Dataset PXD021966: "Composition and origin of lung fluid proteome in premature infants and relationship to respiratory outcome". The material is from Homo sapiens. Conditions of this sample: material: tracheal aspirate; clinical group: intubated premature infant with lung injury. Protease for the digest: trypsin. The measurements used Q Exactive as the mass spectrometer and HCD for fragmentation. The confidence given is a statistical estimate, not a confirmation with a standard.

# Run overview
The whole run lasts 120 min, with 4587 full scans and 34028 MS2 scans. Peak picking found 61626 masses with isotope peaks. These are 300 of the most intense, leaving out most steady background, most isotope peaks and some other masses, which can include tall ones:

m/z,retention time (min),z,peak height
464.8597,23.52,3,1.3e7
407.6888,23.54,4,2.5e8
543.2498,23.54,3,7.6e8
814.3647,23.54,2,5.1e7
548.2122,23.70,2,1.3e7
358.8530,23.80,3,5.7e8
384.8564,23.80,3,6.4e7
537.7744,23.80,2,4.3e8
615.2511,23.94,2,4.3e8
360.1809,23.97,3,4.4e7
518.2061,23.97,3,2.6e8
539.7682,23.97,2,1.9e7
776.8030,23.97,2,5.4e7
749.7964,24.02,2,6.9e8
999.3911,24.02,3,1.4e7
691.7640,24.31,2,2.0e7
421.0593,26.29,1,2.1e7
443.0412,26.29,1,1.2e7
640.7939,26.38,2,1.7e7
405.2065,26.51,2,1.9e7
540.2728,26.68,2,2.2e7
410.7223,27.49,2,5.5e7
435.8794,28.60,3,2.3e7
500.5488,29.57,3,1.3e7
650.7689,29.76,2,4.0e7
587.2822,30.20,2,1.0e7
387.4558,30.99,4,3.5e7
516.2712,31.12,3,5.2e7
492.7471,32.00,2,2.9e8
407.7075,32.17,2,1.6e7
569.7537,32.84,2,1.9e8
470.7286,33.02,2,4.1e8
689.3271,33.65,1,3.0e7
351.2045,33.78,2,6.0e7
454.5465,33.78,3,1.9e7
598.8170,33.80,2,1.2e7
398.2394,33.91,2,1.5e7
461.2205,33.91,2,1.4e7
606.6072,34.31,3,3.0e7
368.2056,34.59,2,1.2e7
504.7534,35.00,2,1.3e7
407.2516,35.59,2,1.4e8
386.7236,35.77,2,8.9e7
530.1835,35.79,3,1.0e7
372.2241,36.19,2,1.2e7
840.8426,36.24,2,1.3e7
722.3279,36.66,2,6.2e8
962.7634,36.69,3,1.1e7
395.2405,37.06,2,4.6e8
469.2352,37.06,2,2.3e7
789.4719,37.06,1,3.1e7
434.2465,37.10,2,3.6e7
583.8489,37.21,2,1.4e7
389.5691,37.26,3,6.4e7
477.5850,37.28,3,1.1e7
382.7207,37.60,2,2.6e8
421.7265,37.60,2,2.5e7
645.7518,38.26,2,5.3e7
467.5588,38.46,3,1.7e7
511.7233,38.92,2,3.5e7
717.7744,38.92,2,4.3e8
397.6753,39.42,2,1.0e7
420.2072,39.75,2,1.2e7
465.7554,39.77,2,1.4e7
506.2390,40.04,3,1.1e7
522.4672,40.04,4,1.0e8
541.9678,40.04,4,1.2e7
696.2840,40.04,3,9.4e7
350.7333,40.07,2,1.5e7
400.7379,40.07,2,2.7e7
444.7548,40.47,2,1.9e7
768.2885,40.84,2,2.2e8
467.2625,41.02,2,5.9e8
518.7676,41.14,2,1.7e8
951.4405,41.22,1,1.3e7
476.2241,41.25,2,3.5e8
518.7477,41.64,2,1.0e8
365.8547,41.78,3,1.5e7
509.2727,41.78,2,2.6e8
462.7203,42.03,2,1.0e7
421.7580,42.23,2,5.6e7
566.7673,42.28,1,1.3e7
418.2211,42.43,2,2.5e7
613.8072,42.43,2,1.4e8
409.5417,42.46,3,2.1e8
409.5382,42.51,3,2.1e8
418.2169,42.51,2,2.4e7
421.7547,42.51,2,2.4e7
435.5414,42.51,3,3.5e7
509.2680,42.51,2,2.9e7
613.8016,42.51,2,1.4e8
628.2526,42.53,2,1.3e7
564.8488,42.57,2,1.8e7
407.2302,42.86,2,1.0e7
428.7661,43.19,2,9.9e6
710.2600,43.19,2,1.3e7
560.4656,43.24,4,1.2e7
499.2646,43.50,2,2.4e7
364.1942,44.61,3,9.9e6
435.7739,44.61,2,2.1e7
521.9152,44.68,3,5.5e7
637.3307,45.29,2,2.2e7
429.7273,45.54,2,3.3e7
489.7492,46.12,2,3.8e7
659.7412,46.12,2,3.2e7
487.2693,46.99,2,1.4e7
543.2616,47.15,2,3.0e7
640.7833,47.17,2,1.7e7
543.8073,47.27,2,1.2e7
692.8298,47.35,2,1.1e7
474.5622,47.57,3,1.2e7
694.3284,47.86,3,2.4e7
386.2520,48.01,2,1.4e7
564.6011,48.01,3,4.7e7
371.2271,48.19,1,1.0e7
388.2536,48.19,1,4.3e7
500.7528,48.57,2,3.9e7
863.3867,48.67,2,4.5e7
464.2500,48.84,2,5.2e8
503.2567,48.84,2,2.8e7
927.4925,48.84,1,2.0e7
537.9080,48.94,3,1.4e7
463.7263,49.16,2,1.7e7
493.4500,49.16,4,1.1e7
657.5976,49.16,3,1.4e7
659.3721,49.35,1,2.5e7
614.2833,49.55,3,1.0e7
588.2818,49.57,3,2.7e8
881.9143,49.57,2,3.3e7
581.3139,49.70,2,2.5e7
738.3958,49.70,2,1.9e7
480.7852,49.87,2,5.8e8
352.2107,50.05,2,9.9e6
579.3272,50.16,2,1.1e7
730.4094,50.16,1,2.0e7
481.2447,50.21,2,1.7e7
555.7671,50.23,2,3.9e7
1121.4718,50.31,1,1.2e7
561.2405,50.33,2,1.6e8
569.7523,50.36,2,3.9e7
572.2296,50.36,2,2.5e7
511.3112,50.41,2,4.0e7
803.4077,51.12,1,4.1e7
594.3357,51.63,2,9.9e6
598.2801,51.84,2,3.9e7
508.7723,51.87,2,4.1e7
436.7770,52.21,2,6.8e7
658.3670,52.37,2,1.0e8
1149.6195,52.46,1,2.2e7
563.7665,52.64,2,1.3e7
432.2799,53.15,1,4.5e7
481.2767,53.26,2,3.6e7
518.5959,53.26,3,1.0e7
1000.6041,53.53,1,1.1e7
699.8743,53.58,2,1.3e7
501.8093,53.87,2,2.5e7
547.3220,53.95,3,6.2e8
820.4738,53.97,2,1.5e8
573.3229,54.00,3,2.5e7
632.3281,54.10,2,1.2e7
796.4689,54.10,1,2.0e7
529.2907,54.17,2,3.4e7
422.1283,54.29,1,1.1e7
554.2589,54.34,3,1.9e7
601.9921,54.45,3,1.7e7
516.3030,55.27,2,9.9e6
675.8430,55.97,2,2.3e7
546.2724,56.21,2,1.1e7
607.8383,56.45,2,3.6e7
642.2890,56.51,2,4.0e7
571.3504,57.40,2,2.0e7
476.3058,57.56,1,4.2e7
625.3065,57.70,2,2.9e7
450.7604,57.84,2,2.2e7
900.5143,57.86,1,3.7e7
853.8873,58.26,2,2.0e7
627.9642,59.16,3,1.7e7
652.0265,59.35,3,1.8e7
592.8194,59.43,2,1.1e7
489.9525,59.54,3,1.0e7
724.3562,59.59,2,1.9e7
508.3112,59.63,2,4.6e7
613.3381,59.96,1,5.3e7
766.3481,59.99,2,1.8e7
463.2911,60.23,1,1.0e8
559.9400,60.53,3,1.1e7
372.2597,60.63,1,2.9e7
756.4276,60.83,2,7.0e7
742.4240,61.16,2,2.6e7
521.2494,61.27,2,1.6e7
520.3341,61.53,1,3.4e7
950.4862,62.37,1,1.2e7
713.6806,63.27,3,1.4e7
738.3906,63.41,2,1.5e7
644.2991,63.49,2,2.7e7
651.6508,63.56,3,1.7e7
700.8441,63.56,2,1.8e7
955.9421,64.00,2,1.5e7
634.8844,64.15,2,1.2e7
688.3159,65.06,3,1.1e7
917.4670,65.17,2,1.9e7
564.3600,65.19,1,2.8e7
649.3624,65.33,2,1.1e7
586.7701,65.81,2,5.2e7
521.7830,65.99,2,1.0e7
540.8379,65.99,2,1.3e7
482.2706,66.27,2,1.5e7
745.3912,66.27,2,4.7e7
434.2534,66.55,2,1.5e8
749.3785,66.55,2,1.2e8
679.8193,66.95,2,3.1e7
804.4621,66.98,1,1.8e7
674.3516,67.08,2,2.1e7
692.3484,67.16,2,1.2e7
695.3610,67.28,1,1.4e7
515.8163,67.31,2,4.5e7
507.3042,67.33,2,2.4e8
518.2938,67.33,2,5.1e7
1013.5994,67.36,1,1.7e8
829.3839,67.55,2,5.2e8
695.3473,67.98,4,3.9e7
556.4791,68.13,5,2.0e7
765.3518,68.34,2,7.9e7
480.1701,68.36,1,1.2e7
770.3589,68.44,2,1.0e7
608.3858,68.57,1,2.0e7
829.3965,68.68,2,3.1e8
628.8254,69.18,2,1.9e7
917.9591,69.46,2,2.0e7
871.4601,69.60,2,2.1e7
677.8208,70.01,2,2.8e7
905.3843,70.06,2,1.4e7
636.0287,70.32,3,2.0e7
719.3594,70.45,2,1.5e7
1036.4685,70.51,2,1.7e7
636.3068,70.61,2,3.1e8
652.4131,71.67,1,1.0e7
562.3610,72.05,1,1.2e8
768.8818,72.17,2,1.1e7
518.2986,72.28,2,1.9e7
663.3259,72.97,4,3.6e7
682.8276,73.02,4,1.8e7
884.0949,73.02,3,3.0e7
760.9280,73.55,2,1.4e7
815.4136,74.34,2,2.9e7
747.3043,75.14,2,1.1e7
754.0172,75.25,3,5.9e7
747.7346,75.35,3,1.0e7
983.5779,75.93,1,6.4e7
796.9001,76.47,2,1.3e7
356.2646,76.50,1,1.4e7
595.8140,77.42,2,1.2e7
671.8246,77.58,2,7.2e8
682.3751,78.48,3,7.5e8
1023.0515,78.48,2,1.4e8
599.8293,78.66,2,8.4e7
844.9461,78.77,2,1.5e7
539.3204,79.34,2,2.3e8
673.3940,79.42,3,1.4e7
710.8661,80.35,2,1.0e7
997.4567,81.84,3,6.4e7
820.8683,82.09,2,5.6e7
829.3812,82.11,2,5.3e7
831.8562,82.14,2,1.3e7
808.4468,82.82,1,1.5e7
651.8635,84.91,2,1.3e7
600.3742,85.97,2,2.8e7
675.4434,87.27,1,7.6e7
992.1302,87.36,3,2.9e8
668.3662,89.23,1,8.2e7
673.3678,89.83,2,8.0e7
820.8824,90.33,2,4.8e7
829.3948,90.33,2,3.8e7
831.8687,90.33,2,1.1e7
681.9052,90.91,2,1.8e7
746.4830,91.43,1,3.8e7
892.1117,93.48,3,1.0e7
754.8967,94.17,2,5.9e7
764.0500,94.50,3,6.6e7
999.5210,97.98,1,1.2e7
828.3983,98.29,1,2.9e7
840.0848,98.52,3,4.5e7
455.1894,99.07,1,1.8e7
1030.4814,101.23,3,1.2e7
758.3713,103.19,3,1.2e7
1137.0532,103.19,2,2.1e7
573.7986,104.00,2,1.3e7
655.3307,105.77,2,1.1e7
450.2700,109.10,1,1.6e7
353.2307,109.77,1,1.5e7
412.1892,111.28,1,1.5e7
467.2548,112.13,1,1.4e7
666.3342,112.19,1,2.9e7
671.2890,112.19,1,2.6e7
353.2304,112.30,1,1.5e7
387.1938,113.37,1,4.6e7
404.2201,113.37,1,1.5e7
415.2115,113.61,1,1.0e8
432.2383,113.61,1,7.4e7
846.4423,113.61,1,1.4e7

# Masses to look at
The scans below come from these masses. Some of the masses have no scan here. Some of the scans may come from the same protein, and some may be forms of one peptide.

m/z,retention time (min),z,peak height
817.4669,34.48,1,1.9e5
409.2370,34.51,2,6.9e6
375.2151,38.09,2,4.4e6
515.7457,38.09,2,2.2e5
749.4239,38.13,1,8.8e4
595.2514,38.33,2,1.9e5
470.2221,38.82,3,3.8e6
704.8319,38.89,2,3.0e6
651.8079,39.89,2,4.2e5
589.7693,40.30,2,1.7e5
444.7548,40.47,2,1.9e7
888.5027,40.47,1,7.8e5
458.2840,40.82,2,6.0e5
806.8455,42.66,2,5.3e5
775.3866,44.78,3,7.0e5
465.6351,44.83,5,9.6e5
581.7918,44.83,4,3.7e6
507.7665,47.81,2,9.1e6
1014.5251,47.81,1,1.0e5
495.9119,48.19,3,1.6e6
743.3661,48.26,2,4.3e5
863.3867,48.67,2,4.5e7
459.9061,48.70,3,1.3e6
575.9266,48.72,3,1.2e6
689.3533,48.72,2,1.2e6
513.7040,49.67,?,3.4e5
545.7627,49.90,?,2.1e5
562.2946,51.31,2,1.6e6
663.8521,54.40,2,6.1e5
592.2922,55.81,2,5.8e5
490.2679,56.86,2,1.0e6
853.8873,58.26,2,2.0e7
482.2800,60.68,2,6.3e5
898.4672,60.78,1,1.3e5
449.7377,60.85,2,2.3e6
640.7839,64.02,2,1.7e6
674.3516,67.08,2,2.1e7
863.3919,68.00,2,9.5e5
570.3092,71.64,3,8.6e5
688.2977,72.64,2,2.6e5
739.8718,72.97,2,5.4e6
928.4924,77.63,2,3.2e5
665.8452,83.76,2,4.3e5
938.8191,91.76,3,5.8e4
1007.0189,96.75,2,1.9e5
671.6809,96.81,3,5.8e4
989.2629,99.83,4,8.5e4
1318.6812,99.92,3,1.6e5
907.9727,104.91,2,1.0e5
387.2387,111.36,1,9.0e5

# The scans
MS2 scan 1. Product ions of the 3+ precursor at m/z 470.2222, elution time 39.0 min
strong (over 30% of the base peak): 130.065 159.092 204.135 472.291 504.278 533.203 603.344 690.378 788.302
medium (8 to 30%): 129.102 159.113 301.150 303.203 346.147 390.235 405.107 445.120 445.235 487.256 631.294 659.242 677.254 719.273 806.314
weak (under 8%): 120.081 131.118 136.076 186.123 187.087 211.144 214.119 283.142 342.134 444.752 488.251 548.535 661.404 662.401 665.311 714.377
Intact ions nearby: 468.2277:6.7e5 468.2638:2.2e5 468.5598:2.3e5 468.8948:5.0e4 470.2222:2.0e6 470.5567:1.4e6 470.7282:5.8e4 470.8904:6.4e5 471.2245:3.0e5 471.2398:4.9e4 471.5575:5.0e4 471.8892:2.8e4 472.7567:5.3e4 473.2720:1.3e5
Best hit: KC(cam)DEWSVNSVGK
Confidence in the match: high, 99%
Protein: Serotransferrin (TF, P02787)
Assignments: 504.278: y5, 690.378: y7, 159.092: immonium W, 603.344: y6, 533.203: b4, 204.135: y2, 788.302: b6-H2O, 806.314: b6, 390.235: y4, 303.203: y3, 487.256: y5-NH3, 129.102: y1-H2O, 301.150: internal SVN, 405.107: internal C(cam)DE, 214.119: internal VN, 186.123: y2-H2O, 283.142: internal SVN-H2O

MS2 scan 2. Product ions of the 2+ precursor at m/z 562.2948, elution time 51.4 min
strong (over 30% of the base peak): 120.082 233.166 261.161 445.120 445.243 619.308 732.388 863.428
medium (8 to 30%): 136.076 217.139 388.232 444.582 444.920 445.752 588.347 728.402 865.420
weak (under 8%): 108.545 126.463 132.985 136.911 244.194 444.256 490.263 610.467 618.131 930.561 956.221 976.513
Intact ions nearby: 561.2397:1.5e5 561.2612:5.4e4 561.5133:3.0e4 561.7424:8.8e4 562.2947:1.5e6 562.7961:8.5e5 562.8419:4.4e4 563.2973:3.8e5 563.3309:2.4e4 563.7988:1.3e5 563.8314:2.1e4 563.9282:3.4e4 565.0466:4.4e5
Best hit: FLMIEQNTK
Confidence in the match: high, 99%
Protein: Alpha-1-antitrypsin (SERPINA1, P01009)
Assignments: 863.428: y7, 233.166: a2, 261.161: b2, 732.388: y6, 619.308: y5, 120.082: immonium F, 490.263: y4, 976.513: y8

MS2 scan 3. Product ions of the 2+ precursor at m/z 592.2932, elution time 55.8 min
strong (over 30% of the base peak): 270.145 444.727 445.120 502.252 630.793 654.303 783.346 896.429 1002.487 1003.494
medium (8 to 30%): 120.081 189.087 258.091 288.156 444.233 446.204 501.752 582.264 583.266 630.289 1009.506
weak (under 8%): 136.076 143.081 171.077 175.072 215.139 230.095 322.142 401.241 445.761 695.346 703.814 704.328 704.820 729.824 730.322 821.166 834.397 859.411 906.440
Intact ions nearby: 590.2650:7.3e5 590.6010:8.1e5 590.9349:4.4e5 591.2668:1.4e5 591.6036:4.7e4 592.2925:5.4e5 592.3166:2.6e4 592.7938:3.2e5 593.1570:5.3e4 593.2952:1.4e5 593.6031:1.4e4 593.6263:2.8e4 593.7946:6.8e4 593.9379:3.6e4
Best hit: SSLLEAC(cam)TFR
Confidence in the match: high, 99%
Protein: Serotransferrin (TF, P02787)
Assignments: 783.346: y6, 896.429: y7, 654.303: y5, 270.145: b3-H2O, 288.156: b3, 583.266: y4, 1009.506: y8, 120.081: immonium F, 401.241: b4, 175.072: b2

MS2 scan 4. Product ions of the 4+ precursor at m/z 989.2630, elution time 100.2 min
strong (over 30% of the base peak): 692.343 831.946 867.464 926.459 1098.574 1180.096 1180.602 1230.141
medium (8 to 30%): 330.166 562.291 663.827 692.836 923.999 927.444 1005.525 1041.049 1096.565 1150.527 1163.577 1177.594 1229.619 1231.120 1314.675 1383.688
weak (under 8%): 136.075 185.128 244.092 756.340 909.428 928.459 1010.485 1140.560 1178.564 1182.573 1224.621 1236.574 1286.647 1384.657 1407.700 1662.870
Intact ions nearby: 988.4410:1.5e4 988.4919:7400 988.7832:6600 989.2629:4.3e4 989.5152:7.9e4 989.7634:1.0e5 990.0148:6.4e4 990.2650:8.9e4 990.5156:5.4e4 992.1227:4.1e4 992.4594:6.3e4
Best hit: AIAANEADAVTLDAGLVYDAYLAPNNLKPVVAEFYGSK
Confidence in the match: fairly high, 90%
Protein: Serotransferrin (TF, P02787)
Assignments: 1180.602: y21++ isotope, 1180.096: y21++, 831.946: y15++, 867.464: y16++, 1098.574: y20++, 926.459: b10, 1383.688: b15, 1096.565: y10, 1229.619: y22++, 923.999: y17++, 1005.525: y18++, 330.166: internal TLD, 1041.049: y19++, 1314.675: y24++, 136.075: immonium Y, 185.128: b2, 1662.870: y15, 1140.560: b12, 909.428: b10-NH3, 756.340: b8, 1010.485: b11-NH3, 244.092: internal NE, 1407.700: y26++

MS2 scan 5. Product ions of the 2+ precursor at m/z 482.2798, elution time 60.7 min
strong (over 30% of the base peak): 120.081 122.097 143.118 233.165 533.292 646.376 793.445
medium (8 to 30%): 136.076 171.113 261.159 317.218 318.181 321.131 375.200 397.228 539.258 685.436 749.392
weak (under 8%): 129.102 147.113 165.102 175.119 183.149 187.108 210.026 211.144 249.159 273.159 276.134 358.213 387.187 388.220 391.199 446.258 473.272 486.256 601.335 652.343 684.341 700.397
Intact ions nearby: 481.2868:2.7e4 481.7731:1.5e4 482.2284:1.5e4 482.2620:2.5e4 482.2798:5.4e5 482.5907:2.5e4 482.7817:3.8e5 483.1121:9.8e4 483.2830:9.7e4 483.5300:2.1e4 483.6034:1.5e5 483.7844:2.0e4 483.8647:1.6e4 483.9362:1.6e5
Best hit: GLFLSEGLK
Confidence in the match: high, 99%
Protein: Alpha-1-antitrypsin (SERPINA1, P01009)
Assignments: 120.081: immonium F, 143.118: a2, 793.445: y7, 533.292: y5, 646.376: y6, 233.165: internal LF-CO, 171.113: b2, 318.181: b3, 317.218: y3, 261.159: internal LF, 397.228: y7++, 147.113: y1, 446.258: y4, 388.220: y7-H2O++, 473.272: parent-H2O++, 129.102: y1-H2O, 387.187: internal LSEG

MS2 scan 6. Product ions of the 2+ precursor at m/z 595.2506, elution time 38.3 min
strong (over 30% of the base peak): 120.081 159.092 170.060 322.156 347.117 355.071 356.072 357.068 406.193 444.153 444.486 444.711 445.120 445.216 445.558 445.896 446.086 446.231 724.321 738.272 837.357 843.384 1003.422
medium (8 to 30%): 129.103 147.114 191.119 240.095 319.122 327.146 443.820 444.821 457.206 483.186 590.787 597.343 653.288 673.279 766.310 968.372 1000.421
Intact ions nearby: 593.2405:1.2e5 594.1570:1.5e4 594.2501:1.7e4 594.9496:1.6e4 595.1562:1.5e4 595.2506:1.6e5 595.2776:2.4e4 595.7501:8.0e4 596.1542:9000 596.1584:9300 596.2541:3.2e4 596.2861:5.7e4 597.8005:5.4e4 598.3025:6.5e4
Best hit: WC(cam)AVSEHEAT
Confidence in the match: medium, 80%
Protein: Serotransferrin (TF, P02787), if the peptide is right
Assignments: 159.092: immonium W, 843.384: y8, 347.117: b2, 1003.422: y9, 673.279: y6, 457.206: y4, 319.122: a2

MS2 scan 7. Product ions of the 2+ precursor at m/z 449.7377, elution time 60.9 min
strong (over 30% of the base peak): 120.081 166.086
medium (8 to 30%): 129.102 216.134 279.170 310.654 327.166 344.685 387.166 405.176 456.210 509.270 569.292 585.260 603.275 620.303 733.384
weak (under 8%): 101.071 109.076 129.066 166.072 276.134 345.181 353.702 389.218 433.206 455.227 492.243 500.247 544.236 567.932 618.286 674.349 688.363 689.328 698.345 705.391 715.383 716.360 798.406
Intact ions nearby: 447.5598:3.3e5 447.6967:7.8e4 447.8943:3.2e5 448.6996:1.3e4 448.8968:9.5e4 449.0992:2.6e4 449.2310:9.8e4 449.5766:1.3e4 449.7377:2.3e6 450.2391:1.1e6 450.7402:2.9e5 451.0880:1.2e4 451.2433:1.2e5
Best hit: SKEFQLF
Confidence in the match: fairly high, 95%
Protein: Serotransferrin (TF, P02787)
Assignments: 166.086: y1, 120.081: immonium F, 620.303: b5, 279.170: y2, 733.384: b6, 216.134: b2, 603.275: b5-NH3, 405.176: internal EFQ, 327.166: b3-H2O, 387.166: internal EFQ-H2O, 310.654: b5++, 705.391: a6, 345.181: b3, 492.243: b4, 101.071: immonium Q, 276.134: internal FQ, 715.383: b6-H2O, 716.360: b6-NH3, 389.218: y3-H2O

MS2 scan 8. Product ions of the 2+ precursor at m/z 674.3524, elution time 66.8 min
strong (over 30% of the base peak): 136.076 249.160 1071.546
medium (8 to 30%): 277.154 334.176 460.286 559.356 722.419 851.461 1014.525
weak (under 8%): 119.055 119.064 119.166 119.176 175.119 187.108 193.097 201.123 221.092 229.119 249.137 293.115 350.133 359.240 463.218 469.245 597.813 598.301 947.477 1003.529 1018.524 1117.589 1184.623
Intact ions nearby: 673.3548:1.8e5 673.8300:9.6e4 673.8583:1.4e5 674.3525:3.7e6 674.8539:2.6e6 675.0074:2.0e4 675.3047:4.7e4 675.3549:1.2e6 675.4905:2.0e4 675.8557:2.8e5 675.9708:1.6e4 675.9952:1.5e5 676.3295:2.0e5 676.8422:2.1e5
Best hit: YLGYEYVTAIR
Confidence in the match: high, 99%
Protein: Serotransferrin (TF, P02787)
Assignments: 1071.546: y9, 249.160: a2, 136.076: immonium Y, 722.419: y6, 851.461: y7, 277.154: b2, 334.176: b3, 559.356: y5, 460.286: y4, 1014.525: y8, 1184.623: y10, 193.097: internal GY-CO, 175.119: y1, 221.092: internal GY, 359.240: y3, 350.133: internal GYE, 201.123: internal VT, 293.115: internal YE, 463.218: internal LGYE

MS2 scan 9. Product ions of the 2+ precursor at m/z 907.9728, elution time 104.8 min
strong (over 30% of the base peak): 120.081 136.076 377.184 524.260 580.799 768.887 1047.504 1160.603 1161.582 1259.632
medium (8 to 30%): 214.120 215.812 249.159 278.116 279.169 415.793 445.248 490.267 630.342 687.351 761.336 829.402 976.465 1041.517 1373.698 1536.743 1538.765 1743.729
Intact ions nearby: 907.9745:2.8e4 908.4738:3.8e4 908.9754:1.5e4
Best hit: ELDRDTVFALVNYIF
Confidence in the match: high, 99%
Protein: Alpha-1-antitrypsin (SERPINA1, P01009)
Assignments: 1160.603: b10, 1047.504: b9, 136.076: immonium Y, 768.887: b13++, 580.799: b10++, 120.081: immonium F, 524.260: b9++, 377.184: internal VNY, 630.342: b11++, 829.402: b7, 1373.698: b12, 687.351: b12++, 1536.743: b13, 976.465: b8, 490.267: internal LVNY, 214.120: internal VN, 279.169: y2

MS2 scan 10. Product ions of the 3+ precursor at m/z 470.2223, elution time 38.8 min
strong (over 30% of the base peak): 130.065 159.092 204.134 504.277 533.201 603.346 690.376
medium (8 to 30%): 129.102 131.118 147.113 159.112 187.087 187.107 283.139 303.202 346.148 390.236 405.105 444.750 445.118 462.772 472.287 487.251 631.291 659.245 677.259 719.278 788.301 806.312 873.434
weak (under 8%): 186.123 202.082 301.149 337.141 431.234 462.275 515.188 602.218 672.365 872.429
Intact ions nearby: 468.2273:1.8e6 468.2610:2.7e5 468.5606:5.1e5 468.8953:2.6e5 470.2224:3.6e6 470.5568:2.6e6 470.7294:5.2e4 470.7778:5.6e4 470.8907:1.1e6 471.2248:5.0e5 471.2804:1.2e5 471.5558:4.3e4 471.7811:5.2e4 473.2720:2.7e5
Same precursor as scan 1 and at about the same time. Shared peaks include scan 1's b4, b6, y2, y3, y4, y5, y6 and y7.
Best hit: KC(cam)DEWSVNSVGK
Confidence in the match: high, 99%
Protein: Serotransferrin (TF, P02787)
Assignments: 504.277: y5, 690.376: y7, 159.092: immonium W, 603.346: y6, 533.201: b4, 204.134: y2, 788.301: b6-H2O, 806.312: b6, 719.278: b5, 487.251: y5-NH3, 390.236: y4, 303.202: y3, 129.102: y1-H2O, 147.113: y1, 283.139: internal SVN-H2O, 405.105: internal C(cam)DE, 187.107: y2-NH3, 301.149: internal SVN, 515.188: b4-H2O, 672.365: y7-H2O, 202.082: internal NS, 186.123: y2-H2O

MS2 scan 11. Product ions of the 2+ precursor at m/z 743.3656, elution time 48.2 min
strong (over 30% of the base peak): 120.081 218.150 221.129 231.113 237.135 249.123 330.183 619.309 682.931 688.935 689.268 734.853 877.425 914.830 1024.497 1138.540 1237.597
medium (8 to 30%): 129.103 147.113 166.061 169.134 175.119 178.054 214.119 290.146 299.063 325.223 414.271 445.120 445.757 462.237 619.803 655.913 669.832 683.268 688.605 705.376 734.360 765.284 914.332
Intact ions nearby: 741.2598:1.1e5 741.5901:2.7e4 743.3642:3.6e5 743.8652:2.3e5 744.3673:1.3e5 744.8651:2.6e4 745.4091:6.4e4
Best hit: FTVNFGDTEEAKK
Confidence in the match: high, 99%
Protein: Alpha-1-antitrypsin (SERPINA1, P01009)
Assignments: 1138.540: y10, 877.425: y8, 1024.497: y9, 221.129: a2, 249.123: b2, 231.113: b2-H2O, 120.081: immonium F, 619.309: y11++, 1237.597: y11, 734.853: parent-NH3++, 330.183: b3-H2O, 147.113: y1, 129.103: y1-H2O, 705.376: y6, 734.360: parent-H2O++, 214.119: internal VN, 462.237: b4, 669.832: y12++

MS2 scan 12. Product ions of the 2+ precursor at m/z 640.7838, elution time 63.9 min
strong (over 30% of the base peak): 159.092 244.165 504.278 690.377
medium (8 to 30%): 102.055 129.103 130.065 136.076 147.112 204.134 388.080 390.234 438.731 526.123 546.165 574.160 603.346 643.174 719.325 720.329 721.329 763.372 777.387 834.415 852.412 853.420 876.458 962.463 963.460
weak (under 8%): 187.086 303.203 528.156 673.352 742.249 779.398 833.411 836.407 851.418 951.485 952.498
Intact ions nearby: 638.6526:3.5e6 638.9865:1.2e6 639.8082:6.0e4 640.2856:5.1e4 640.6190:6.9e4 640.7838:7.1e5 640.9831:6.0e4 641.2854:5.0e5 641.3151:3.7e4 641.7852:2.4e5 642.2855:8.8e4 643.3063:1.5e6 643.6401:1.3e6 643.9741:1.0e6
Compared with scan 1, this peptide measures about 128.09 Da lighter. The peaks in common include that scan's y2, y3, y4, y5, y6 and y7.
Best hit: C(cam)DEWSVNSVGK
Confidence in the match: high, 99%
Protein: Serotransferrin (TF, P02787)
Assignments: 690.377: y7, 159.092: immonium W, 504.278: y5, 603.346: y6, 204.134: y2, 102.055: immonium E, 876.458: y8, 390.234: y4, 147.112: y1, 129.103: y1-H2O, 438.731: y8++, 303.203: y3, 673.352: y7-NH3

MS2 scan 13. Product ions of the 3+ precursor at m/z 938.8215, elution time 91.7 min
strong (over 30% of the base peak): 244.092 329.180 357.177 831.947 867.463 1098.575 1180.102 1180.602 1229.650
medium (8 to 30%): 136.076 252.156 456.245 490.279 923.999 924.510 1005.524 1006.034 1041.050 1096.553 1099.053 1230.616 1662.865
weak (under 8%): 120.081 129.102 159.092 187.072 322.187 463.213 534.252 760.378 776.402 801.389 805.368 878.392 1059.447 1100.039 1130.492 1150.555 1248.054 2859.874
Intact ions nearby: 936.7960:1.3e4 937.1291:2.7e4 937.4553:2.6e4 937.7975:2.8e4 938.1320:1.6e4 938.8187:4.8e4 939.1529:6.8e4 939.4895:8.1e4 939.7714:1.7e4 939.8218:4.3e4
Against scan 4, this peptide measures about 1139.58 Da lighter. Shared peaks include scan 4's y15, y15++, y16++, y17++, y18++, y19++, y20++ and y21++.
Best hit: DAGLVYDAYLAPNNLKPVVAEFYGSK
Confidence in the match: fairly high, 90%
Protein: Serotransferrin (TF, P02787)
Assignments: 1180.602: y21++ isotope, 1180.102: y21++, 244.092: b3, 357.177: b4, 1098.575: y20++, 867.463: y16++, 831.947: y15++, 329.180: a4, 1229.650: y22++, 1099.053: b21-NH3++, 1006.034: y18++ isotope, 1096.553: y10, 456.245: b5, 1662.865: y15, 1005.524: y18++, 1041.050: y19++, 923.999: y17++, 136.076: immonium Y, 187.072: b2, 805.368: b8, 129.102: y1-H2O, 120.081: immonium F, 801.389: y7

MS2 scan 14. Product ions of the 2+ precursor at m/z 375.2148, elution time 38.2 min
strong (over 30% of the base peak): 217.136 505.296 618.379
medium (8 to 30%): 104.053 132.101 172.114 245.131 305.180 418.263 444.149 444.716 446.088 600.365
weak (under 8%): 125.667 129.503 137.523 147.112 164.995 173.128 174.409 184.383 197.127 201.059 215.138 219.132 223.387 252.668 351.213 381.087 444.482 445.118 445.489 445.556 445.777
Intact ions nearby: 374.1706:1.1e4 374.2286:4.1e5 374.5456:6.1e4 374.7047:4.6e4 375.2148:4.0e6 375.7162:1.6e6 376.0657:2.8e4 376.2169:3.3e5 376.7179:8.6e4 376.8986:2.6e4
Best hit: MLSLGTK
Confidence in the match: high, 99%
Protein: Alpha-1-antitrypsin (SERPINA1, P01009) (or a close relative)
Assignments: 505.296: y5, 217.136: a2, 618.379: y6, 104.053: immonium M, 245.131: b2, 305.180: y3, 418.263: y4, 600.365: y6-H2O, 147.112: y1

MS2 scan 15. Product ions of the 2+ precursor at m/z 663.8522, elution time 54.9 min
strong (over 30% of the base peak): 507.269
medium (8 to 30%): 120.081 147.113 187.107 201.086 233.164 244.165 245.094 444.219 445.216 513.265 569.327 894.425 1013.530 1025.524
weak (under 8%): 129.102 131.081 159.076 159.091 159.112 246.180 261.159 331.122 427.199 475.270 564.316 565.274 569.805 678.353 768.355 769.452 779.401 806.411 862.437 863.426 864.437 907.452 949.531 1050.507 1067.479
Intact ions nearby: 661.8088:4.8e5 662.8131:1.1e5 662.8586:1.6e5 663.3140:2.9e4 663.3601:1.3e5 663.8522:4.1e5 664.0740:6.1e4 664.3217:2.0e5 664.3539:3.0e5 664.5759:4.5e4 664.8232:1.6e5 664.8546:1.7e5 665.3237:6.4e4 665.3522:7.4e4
Best hit: EAIPM(ox)SIPPEVK
Confidence in the match: fairly high, 95%
Protein: Alpha-1-antitrypsin (SERPINA1, P01009)
Assignments: 507.269: y9++, 569.327: y5, 1013.530: y9, 201.086: b2, 147.113: y1, 245.094: internal PM(ox), 246.180: y2, 129.102: y1-H2O, 949.531: y9-CH4SO, 475.270: y9-CH4SO++

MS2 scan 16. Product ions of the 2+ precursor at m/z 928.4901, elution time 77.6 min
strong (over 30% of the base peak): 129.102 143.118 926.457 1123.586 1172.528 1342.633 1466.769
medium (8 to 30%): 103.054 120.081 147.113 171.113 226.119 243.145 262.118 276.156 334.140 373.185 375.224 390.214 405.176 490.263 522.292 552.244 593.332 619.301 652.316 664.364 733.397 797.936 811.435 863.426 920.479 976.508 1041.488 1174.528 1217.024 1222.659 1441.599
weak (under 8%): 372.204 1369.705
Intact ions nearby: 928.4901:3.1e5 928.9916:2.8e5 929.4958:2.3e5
Against scan 2, this peptide measures about 732.39 Da heavier. The peaks in common include scan 2's y4, y5, y7 and y8.
Best hit: FNKPFVFLMIEQNTK
Confidence in the match: high, 99%
Protein: Alpha-1-antitrypsin (SERPINA1, P01009)
Assignments: 1466.769: y12, 129.102: y1-H2O, 1123.586: y9, 120.081: immonium F, 262.118: b2, 797.936: y13++, 733.397: b6, 619.301: y5, 976.508: y8, 373.185: b3-NH3, 1222.659: y10, 863.426: y7, 490.263: y4, 147.113: y1, 390.214: b3, 372.204: b3-H2O, 1369.705: y11

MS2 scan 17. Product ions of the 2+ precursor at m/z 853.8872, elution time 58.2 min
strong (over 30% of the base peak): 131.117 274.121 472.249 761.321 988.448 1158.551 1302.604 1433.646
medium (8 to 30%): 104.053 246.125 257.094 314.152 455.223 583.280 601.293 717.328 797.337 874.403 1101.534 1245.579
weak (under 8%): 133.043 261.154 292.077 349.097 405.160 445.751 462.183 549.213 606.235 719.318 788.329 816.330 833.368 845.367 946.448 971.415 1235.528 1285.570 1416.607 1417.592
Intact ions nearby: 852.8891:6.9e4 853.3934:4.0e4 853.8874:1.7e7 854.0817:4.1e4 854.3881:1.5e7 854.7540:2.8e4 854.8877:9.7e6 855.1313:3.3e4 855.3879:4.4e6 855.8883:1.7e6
Best hit: LC(cam)MGSGLNLC(cam)EPNNK
Confidence in the match: high, 99%
Protein: Serotransferrin (TF, P02787)
Assignments: 472.249: y4, 274.121: b2, 1302.604: y12, 1433.646: y13, 988.448: y8, 1158.551: y10, 761.321: y6, 1245.579: y11, 874.403: y7, 246.125: a2, 1101.534: y9, 601.293: y5, 455.223: y4-NH3, 583.280: y5-H2O, 104.053: immonium M, 717.328: y13++, 797.337: y14++, 405.160: b3, 946.448: b9, 833.368: b8, 261.154: y2, 349.097: internal C(cam)MG, 462.183: b4, 719.318: b7, 292.077: internal C(cam)M, 606.235: b6, 816.330: b8-NH3, 133.043: immonium C(cam), 1285.570: y12-NH3, 971.415: y8-NH3, 549.213: b5, 788.329: y14-H2O++, 845.367: parent-NH3++, 1416.607: y13-NH3

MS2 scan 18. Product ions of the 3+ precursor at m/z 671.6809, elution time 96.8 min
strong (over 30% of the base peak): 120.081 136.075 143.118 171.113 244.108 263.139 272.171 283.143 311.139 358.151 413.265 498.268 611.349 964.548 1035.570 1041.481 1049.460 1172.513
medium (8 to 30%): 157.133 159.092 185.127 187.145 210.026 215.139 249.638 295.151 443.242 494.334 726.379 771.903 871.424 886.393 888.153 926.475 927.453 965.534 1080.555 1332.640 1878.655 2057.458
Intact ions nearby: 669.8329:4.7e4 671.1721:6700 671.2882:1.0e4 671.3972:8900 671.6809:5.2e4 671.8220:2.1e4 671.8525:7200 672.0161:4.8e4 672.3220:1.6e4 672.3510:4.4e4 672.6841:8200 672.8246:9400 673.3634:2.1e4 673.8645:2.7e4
Best hit: GWNIPIGLLYC(cam)DLPEPR
Confidence in the match: high, 99%
Protein: Serotransferrin (TF, P02787)
Assignments: 498.268: y4, 136.075: immonium Y, 358.151: b3, 964.548: b9, 143.118: internal IG-CO, 244.108: b2, 171.113: internal IG, 1049.460: y8, 272.171: y2, 611.349: y5, 771.903: y13++, 886.393: y7, 726.379: y6, 1332.640: y11, 249.638: y4++, 159.092: immonium W, 494.334: internal PIGLL

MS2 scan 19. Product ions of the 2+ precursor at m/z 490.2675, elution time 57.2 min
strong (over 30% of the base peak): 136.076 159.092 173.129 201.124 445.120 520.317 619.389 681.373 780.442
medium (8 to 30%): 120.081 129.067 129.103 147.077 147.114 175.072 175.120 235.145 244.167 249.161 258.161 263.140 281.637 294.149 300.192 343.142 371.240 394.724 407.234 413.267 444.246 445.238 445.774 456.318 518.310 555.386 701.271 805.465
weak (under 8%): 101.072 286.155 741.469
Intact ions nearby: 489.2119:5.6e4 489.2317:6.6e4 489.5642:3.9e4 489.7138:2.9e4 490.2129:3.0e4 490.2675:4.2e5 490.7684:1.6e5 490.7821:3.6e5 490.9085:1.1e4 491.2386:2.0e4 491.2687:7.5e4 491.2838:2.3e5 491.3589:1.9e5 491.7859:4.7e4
Best hit: SSWVLLM(ox)K
Confidence in the match: high, 99%
Protein: Alpha-1-antitrypsin (SERPINA1, P01009)
Assignments: 159.092: immonium W, 520.317: y4, 619.389: y5, 147.077: a2, 175.072: b2, 555.386: y5-CH4SO, 294.149: y2, 394.724: y6-NH3++, 129.103: y1-H2O, 343.142: b3-H2O, 805.465: y6, 407.234: y3, 456.318: y4-CH4SO, 147.114: y1, 741.469: y6-CH4SO

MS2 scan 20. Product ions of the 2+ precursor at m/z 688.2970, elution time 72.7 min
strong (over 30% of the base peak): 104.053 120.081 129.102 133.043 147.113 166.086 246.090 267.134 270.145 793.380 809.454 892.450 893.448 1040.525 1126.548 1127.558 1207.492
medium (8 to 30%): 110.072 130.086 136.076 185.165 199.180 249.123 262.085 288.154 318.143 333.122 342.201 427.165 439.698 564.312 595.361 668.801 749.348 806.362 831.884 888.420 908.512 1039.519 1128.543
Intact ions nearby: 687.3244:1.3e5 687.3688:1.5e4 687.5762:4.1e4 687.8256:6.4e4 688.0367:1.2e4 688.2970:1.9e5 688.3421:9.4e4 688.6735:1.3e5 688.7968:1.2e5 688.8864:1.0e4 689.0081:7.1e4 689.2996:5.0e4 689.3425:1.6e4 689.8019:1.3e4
Best hit: C(cam)STSSLLEAC(cam)TF
Confidence in the match: fairly high, 90%
Protein: Serotransferrin (TF, P02787)
Assignments: 120.081: immonium F, 267.134: y2, 270.145: internal SSL-H2O, 166.086: y1, 133.043: a1, 249.123: y2-H2O, 333.122: internal AC(cam)T, 427.165: y3, 749.348: b7, 288.154: internal SSL

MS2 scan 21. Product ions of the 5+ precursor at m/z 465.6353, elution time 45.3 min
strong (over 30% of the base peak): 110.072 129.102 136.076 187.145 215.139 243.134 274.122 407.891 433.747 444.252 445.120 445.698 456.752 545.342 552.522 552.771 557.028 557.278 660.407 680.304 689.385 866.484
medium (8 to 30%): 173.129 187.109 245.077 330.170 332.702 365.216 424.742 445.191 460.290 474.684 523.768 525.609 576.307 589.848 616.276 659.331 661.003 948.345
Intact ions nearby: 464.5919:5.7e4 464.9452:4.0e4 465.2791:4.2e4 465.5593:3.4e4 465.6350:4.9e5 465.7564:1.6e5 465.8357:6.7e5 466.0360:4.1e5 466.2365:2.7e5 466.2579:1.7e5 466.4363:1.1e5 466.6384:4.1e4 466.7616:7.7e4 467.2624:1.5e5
Best hit: VDEYKDC(cam)HLAQVPSHTVVAR
Confidence in the match: fairly high, 90%
Protein: Serotransferrin (TF, P02787)
Assignments: 433.747: y8++, 545.342: y5, 866.484: y8, 110.072: immonium H, 680.304: b11++, 136.076: immonium Y, 661.003: y17+++, 424.742: y8-H2O++, 332.702: y6-H2O++, 525.609: y14+++, 187.109: a2, 616.276: b10++

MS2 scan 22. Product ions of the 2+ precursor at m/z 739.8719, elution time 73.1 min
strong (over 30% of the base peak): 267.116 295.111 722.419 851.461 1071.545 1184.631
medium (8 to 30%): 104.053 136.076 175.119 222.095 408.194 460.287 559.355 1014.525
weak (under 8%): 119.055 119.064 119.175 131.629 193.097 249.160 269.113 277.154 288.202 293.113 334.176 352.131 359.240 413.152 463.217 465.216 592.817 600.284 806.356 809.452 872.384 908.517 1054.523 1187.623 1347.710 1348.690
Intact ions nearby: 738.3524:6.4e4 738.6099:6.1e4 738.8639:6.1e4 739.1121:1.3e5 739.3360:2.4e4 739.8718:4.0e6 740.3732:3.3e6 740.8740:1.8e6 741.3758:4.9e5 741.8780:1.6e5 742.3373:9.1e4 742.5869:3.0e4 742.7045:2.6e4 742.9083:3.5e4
Relative to scan 8, the neutral mass is about 131.04 Da heavier. Shared peaks include scan 8's y3, y4, y5, y6, y7, y8, y9 and y10. Shifted by that mass: that scan's b2 to 408.194 (b3 here), b3 to 465.216 (b4 here).
Best hit: MYLGYEYVTAIR
Confidence in the match: high, 99%
Protein: Serotransferrin (TF, P02787)
Assignments: 1071.545: y9, 267.116: a2, 295.111: b2, 1184.631: y10, 851.461: y7, 722.419: y6, 1014.525: y8, 136.076: immonium Y, 460.287: y4, 559.355: y5, 408.194: b3, 104.053: immonium M, 175.119: y1, 334.176: internal YLG, 359.240: y3, 465.216: b4, 249.160: internal YL-CO, 293.113: internal YE, 463.217: internal LGYE, 592.817: y10++, 277.154: internal YL, 288.202: y2, 1054.523: y9-NH3

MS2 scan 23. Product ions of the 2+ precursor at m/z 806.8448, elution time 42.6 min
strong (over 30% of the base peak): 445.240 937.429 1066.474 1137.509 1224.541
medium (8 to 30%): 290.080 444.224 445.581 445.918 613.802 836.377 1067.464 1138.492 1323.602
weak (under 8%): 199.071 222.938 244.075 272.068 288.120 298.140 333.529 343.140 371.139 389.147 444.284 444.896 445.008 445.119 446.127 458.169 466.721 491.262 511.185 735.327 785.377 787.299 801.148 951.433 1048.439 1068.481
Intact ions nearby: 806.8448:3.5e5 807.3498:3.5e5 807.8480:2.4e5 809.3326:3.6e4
Best hit: EC(cam)VSAETTEDC(cam)IAK
Confidence in the match: high, 99%
Protein: Serotransferrin (TF, P02787)
Assignments: 1224.541: y11, 937.429: y8, 1066.474: y9, 1137.509: y10, 290.080: b2, 1323.602: y12, 836.377: y7, 371.139: b3-H2O, 272.068: b2-H2O, 735.327: y6, 389.147: b3, 458.169: b4-H2O, 491.262: y4, 288.120: internal SAE

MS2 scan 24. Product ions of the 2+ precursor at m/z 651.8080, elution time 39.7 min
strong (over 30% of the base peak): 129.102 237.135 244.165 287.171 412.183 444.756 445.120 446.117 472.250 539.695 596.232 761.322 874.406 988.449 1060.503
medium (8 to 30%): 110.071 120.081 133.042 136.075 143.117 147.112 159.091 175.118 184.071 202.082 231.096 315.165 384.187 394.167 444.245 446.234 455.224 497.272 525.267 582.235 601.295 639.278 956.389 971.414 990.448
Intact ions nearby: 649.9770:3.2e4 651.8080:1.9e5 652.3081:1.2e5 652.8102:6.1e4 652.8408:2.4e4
Compared with scan 17, the neutral mass is about 404.16 Da lighter. The peaks in common include scan 17's y4, y5, y6, y7 and y8. Moved by the same mass: that scan's b6 to 202.082 (b3 here), b7 to 315.165 (b4 here).
Best hit: GSGLNLC(cam)EPNNK
Confidence in the match: high, 99%
Protein: Serotransferrin (TF, P02787)
Assignments: 472.250: y4, 988.449: y8, 761.322: y6, 287.171: a4, 874.406: y7, 129.102: y1-H2O, 412.183: b5-NH3, 147.112: y1, 184.071: b3-H2O, 455.224: y4-NH3, 133.042: immonium C(cam), 202.082: b3, 525.267: b6-NH3, 315.165: b4, 971.414: y8-NH3, 601.295: y5

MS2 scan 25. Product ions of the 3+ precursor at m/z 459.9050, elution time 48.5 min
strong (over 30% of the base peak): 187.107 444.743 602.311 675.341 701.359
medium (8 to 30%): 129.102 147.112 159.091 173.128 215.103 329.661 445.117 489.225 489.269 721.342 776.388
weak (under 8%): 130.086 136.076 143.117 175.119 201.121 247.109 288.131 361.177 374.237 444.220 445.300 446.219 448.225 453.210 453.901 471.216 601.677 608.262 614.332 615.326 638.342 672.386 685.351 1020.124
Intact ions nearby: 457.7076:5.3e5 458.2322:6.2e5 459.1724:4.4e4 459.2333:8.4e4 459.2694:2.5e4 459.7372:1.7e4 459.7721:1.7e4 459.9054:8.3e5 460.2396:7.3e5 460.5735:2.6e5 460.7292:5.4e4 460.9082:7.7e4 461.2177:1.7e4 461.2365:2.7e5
Best hit: KSASDLTWDNLK
Confidence in the match: high, 99%
Protein: Serotransferrin (TF, P02787)
Assignments: 675.341: y5, 602.311: b6, 489.225: b5, 776.388: y6, 159.091: immonium W, 489.269: y4, 147.112: y1, 329.661: y5-NH3++, 129.102: y1-H2O, 453.901: parent-H2O+++, 471.216: b5-H2O, 130.086: y1-NH3, 374.237: y3, 685.351: b7-H2O

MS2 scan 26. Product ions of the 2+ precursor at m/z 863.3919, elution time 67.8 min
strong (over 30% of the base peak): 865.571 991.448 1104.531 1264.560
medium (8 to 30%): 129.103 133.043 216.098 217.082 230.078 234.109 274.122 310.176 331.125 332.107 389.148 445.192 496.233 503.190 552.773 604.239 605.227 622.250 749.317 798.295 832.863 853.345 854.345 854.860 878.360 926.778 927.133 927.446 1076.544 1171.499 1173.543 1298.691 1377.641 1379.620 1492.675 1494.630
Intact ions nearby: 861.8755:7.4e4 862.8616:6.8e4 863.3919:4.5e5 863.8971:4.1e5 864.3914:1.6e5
Best hit: ADRDQYELLC(cam)LDNT
Confidence in the match: high, 99%
Protein: Serotransferrin (TF, P02787)
Assignments: 1104.531: b9, 991.448: b8, 1264.560: b10, 389.148: internal C(cam)LD, 878.360: b7, 1492.675: b12, 1377.641: b11, 331.125: y3-H2O, 274.122: internal LC(cam), 496.233: b8++, 332.107: y3-NH3, 217.082: y2-NH3, 622.250: y5, 216.098: y2-H2O, 749.317: b6, 234.109: y2, 605.227: y5-NH3, 1076.544: a9, 133.043: immonium C(cam), 503.190: internal C(cam)LDN, 604.239: y5-H2O, 552.773: b9++, 230.078: internal DN, 445.192: y4-NH3

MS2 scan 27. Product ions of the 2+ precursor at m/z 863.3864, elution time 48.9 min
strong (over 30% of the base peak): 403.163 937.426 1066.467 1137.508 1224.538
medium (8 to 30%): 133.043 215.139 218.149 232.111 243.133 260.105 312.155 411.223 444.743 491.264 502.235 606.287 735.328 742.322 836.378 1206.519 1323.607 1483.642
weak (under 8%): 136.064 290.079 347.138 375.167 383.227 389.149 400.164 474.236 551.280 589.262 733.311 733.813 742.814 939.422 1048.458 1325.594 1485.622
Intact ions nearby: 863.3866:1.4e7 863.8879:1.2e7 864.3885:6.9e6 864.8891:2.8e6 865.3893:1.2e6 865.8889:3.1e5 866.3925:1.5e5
Relative to scan 23, the neutral mass is about 113.08 Da heavier. Shared peaks include scan 23's y4, y6, y7, y8, y9, y10, y11 and y12. Moved by the same mass: that scan's b2 to 403.163 (b3 here), b3 to 502.235 (b4 here).
Best hit: IEC(cam)VSAETTEDC(cam)IAK
Confidence in the match: high, 99%
Protein: Serotransferrin (TF, P02787)
Assignments: 1224.538: y11, 403.163: b3, 937.426: y8, 1137.508: y10, 1066.467: y9, 243.133: b2, 1323.607: y12, 232.111: internal C(cam)V-CO, 836.378: y7, 260.105: internal C(cam)V, 133.043: immonium C(cam), 215.139: a2, 1483.642: y13, 1206.519: y11-H2O, 491.264: y4, 218.149: y2, 606.287: y5, 735.328: y6, 742.322: y13++, 502.235: b4, 347.138: internal C(cam)VS, 290.079: internal EC(cam), 474.236: y4-NH3, 389.149: internal EC(cam)V, 733.813: y13-NH3++, 1048.458: y9-H2O, 733.311: y13-H2O++, 375.167: a3, 589.262: b5

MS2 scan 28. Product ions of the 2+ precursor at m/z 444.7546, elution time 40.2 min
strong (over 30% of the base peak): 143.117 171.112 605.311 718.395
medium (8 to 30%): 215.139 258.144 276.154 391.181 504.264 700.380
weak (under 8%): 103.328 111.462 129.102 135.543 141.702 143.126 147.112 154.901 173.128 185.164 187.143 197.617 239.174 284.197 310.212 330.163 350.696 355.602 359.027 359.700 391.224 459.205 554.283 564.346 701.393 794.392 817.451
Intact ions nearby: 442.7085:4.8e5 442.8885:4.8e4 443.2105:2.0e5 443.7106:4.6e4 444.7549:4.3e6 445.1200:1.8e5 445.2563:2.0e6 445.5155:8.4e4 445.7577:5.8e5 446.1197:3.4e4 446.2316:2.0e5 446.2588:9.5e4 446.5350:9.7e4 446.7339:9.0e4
Best hit: AVLTIDEK
Confidence in the match: high, 99%
Protein: Alpha-1-antitrypsin (SERPINA1, P01009) (or a close relative)
Assignments: 718.395: y6, 143.117: a2, 171.112: b2, 605.311: y5, 276.154: y2, 504.264: y4, 391.181: y3, 700.380: y6-H2O, 215.139: internal LT, 258.144: y2-H2O, 350.696: y6-H2O++, 187.143: internal LT-CO, 129.102: y1-H2O, 459.205: internal TIDE, 284.197: b3, 147.112: y1, 330.163: internal TID, 359.700: y6++

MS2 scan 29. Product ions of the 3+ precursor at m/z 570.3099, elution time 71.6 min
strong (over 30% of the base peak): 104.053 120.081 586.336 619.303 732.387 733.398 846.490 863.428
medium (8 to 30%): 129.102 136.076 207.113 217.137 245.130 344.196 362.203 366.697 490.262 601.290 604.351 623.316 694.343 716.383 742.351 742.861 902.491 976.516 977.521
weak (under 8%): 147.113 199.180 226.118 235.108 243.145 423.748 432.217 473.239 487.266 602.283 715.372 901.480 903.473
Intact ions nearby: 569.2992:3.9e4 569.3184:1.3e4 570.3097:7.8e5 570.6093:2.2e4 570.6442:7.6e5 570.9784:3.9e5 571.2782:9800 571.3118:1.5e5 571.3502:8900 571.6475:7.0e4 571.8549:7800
Against scan 16, this peptide measures about 147.06 Da lighter. Recurring here: that scan's y1, y4, y5, y7 and y8. Shifted by that mass: that scan's b6 to 586.336 (b5 here).
Best hit: NKPFVFLMIEQNTK
Confidence in the match: high, 99%
Protein: Alpha-1-antitrypsin (SERPINA1, P01009)
Assignments: 733.398: b6, 732.387: y6, 619.303: y5, 863.428: y7, 120.081: immonium F, 846.490: b7, 586.336: b5, 104.053: immonium M, 977.521: b8, 490.262: y4, 976.516: y8, 362.203: y3, 344.196: y3-H2O, 245.130: internal PF, 604.351: internal PFVFL, 601.290: y5-H2O, 716.383: b6-NH3, 366.697: y6++, 129.102: y1-H2O, 423.748: b7++, 473.239: y4-NH3, 602.283: y5-NH3, 487.266: b4, 243.145: b2, 432.217: y7++, 226.118: b2-NH3, 147.113: y1

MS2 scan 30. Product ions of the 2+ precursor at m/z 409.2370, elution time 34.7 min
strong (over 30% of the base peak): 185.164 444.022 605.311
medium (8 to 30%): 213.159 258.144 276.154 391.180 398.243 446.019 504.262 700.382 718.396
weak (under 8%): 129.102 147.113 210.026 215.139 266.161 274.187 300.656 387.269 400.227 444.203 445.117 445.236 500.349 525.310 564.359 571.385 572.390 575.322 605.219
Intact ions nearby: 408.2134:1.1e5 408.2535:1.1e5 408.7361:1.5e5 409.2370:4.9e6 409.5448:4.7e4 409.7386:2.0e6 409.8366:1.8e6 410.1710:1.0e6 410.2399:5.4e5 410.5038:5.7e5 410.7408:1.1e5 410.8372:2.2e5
Compared with scan 28, this peptide measures about 71.04 Da lighter. The peaks in common include scan 28's y1, y2, y3, y4, y5 and y6. Shifted by that mass: scan 28's b3 to 213.159 (b2 here).
Best hit: VLTIDEK
Confidence in the match: high, 99%
Protein: Alpha-1-antitrypsin (SERPINA1, P01009) (or a close relative)
Assignments: 605.311: y5, 185.164: a2, 718.396: y6, 213.159: b2, 391.180: y3, 276.154: y2, 700.382: y6-H2O, 504.262: y4, 258.144: y2-H2O, 215.139: internal LT, 147.113: y1, 129.102: y1-H2O, 400.227: parent-H2O++

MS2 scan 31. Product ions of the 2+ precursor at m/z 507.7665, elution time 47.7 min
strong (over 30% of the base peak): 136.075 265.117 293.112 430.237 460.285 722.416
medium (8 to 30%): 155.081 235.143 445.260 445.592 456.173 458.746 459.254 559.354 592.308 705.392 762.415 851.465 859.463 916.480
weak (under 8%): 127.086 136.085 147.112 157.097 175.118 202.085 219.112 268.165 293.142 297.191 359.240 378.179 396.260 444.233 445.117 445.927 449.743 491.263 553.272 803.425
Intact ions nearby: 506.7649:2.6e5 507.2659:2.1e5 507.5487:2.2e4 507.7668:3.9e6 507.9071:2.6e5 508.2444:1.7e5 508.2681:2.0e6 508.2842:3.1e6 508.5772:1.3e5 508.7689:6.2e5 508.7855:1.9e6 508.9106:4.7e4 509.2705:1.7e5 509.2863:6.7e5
Relative to scan 8, this peptide measures about 333.17 Da lighter. The peaks in common include scan 8's y1, y3, y4, y5, y6 and y7.
Best hit: YEYVTAIR
Confidence in the match: high, 99%
Protein: Serotransferrin (TF, P02787)
Assignments: 722.416: y6, 136.075: immonium Y, 265.117: a2, 293.112: b2, 460.285: y4, 559.354: y5, 851.465: y7, 705.392: y6-NH3, 456.173: b3, 175.118: y1, 359.240: y3

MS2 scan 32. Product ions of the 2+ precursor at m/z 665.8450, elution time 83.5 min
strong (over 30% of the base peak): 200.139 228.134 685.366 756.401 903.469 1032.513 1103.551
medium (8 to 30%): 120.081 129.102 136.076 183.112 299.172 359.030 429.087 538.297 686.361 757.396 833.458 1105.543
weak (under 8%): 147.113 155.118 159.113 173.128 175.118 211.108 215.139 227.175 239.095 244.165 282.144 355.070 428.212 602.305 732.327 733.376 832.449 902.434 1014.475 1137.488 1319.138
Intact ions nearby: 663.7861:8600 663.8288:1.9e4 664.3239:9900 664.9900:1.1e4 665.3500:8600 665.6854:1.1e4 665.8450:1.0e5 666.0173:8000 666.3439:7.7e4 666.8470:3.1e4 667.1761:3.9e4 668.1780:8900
Best hit: NLAEFAFSLYR
Confidence in the match: high, 99%
Protein: Alpha-1-antitrypsin (SERPINA1, P01009)
Assignments: 1103.551: y9, 200.139: a2, 228.134: b2, 903.469: y7, 1032.513: y8, 756.401: y6, 685.366: y5, 299.172: b3, 120.081: immonium F, 538.297: y4, 136.076: immonium Y, 282.144: b3-NH3, 211.108: b2-NH3, 428.212: b4, 175.118: y1

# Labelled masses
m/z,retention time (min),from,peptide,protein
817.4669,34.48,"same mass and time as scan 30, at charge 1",VLTIDEK,SERPINA1 (or a close relative)
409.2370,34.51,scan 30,VLTIDEK,SERPINA1 (or a close relative)
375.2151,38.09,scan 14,MLSLGTK,SERPINA1 (or a close relative)
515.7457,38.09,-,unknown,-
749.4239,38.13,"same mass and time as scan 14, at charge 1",MLSLGTK,SERPINA1 (or a close relative)
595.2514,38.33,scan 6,WC(cam)AVSEHEAT (uncertain),"TF, if the peptide is right"
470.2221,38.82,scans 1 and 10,KC(cam)DEWSVNSVGK,TF
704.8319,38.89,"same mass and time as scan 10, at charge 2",KC(cam)DEWSVNSVGK,TF
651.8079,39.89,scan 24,GSGLNLC(cam)EPNNK,TF
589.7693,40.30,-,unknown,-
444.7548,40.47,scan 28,AVLTIDEK,SERPINA1 (or a close relative)
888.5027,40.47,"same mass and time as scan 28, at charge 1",AVLTIDEK,SERPINA1 (or a close relative)
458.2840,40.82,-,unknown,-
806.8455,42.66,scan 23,EC(cam)VSAETTEDC(cam)IAK,TF
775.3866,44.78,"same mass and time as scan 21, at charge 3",VDEYKDC(cam)HLAQVPSHTVVAR,TF
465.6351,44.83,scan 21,VDEYKDC(cam)HLAQVPSHTVVAR,TF
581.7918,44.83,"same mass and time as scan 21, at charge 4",VDEYKDC(cam)HLAQVPSHTVVAR,TF
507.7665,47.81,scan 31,YEYVTAIR,TF
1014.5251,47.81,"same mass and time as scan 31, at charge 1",YEYVTAIR,TF
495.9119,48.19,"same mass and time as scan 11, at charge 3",FTVNFGDTEEAKK,SERPINA1
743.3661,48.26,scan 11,FTVNFGDTEEAKK,SERPINA1
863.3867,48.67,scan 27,IEC(cam)VSAETTEDC(cam)IAK,TF
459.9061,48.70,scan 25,KSASDLTWDNLK,TF
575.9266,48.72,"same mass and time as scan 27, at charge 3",IEC(cam)VSAETTEDC(cam)IAK,TF
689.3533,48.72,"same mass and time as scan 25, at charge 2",KSASDLTWDNLK,TF
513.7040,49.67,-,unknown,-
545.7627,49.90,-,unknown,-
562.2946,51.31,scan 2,FLMIEQNTK,SERPINA1
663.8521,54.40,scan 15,EAIPM(ox)SIPPEVK,SERPINA1
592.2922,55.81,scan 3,SSLLEAC(cam)TFR,TF
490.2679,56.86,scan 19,SSWVLLM(ox)K,SERPINA1
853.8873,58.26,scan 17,LC(cam)MGSGLNLC(cam)EPNNK,TF
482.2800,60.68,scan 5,GLFLSEGLK,SERPINA1
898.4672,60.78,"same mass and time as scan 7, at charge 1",SKEFQLF,TF
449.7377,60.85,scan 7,SKEFQLF,TF
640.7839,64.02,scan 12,C(cam)DEWSVNSVGK,TF
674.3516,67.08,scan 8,YLGYEYVTAIR,TF
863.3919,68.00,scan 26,ADRDQYELLC(cam)LDNT,TF
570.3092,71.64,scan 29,NKPFVFLMIEQNTK,SERPINA1
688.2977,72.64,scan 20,C(cam)STSSLLEAC(cam)TF,TF
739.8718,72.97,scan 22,MYLGYEYVTAIR,TF
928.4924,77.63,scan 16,FNKPFVFLMIEQNTK,SERPINA1
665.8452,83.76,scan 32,NLAEFAFSLYR,SERPINA1
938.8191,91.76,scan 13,DAGLVYDAYLAPNNLKPVVAEFYGSK,TF
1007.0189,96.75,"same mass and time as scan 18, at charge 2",GWNIPIGLLYC(cam)DLPEPR,TF
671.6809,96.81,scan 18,GWNIPIGLLYC(cam)DLPEPR,TF
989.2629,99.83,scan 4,AIAANEADAVTLDAGLVYDAYLAPNNLKPVVAEFYGSK,TF
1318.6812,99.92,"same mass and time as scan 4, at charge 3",AIAANEADAVTLDAGLVYDAYLAPNNLKPVVAEFYGSK,TF
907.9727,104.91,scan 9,ELDRDTVFALVNYIF,SERPINA1
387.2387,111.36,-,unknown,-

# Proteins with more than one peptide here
- Scans 1, 3, 4, 7, 8, 10, 12, 13, 17, 18, 20, 21, 22, 23, 24, 25, 26, 27 and 31: 18 peptides of Serotransferrin (TF, P02787). These scans cover residues 70-107, 146-162, 237-250, 254-273, 298-304, 332-343, 373-399, 453-464, 516-530 and 684-696 of its 698 residues. Scan 6 may belong here too.
- Scans 2, 5, 9, 11, 14, 15, 16, 19, 28, 29, 30 and 32: 12 peptides of Alpha-1-antitrypsin (SERPINA1, P01009). These scans cover residues 53-63, 87-93, 141-149, 167-179, 199-213, 260-267, 360-367 and 378-404 of its 418 residues. 3 of the peptides could also come from a close relative.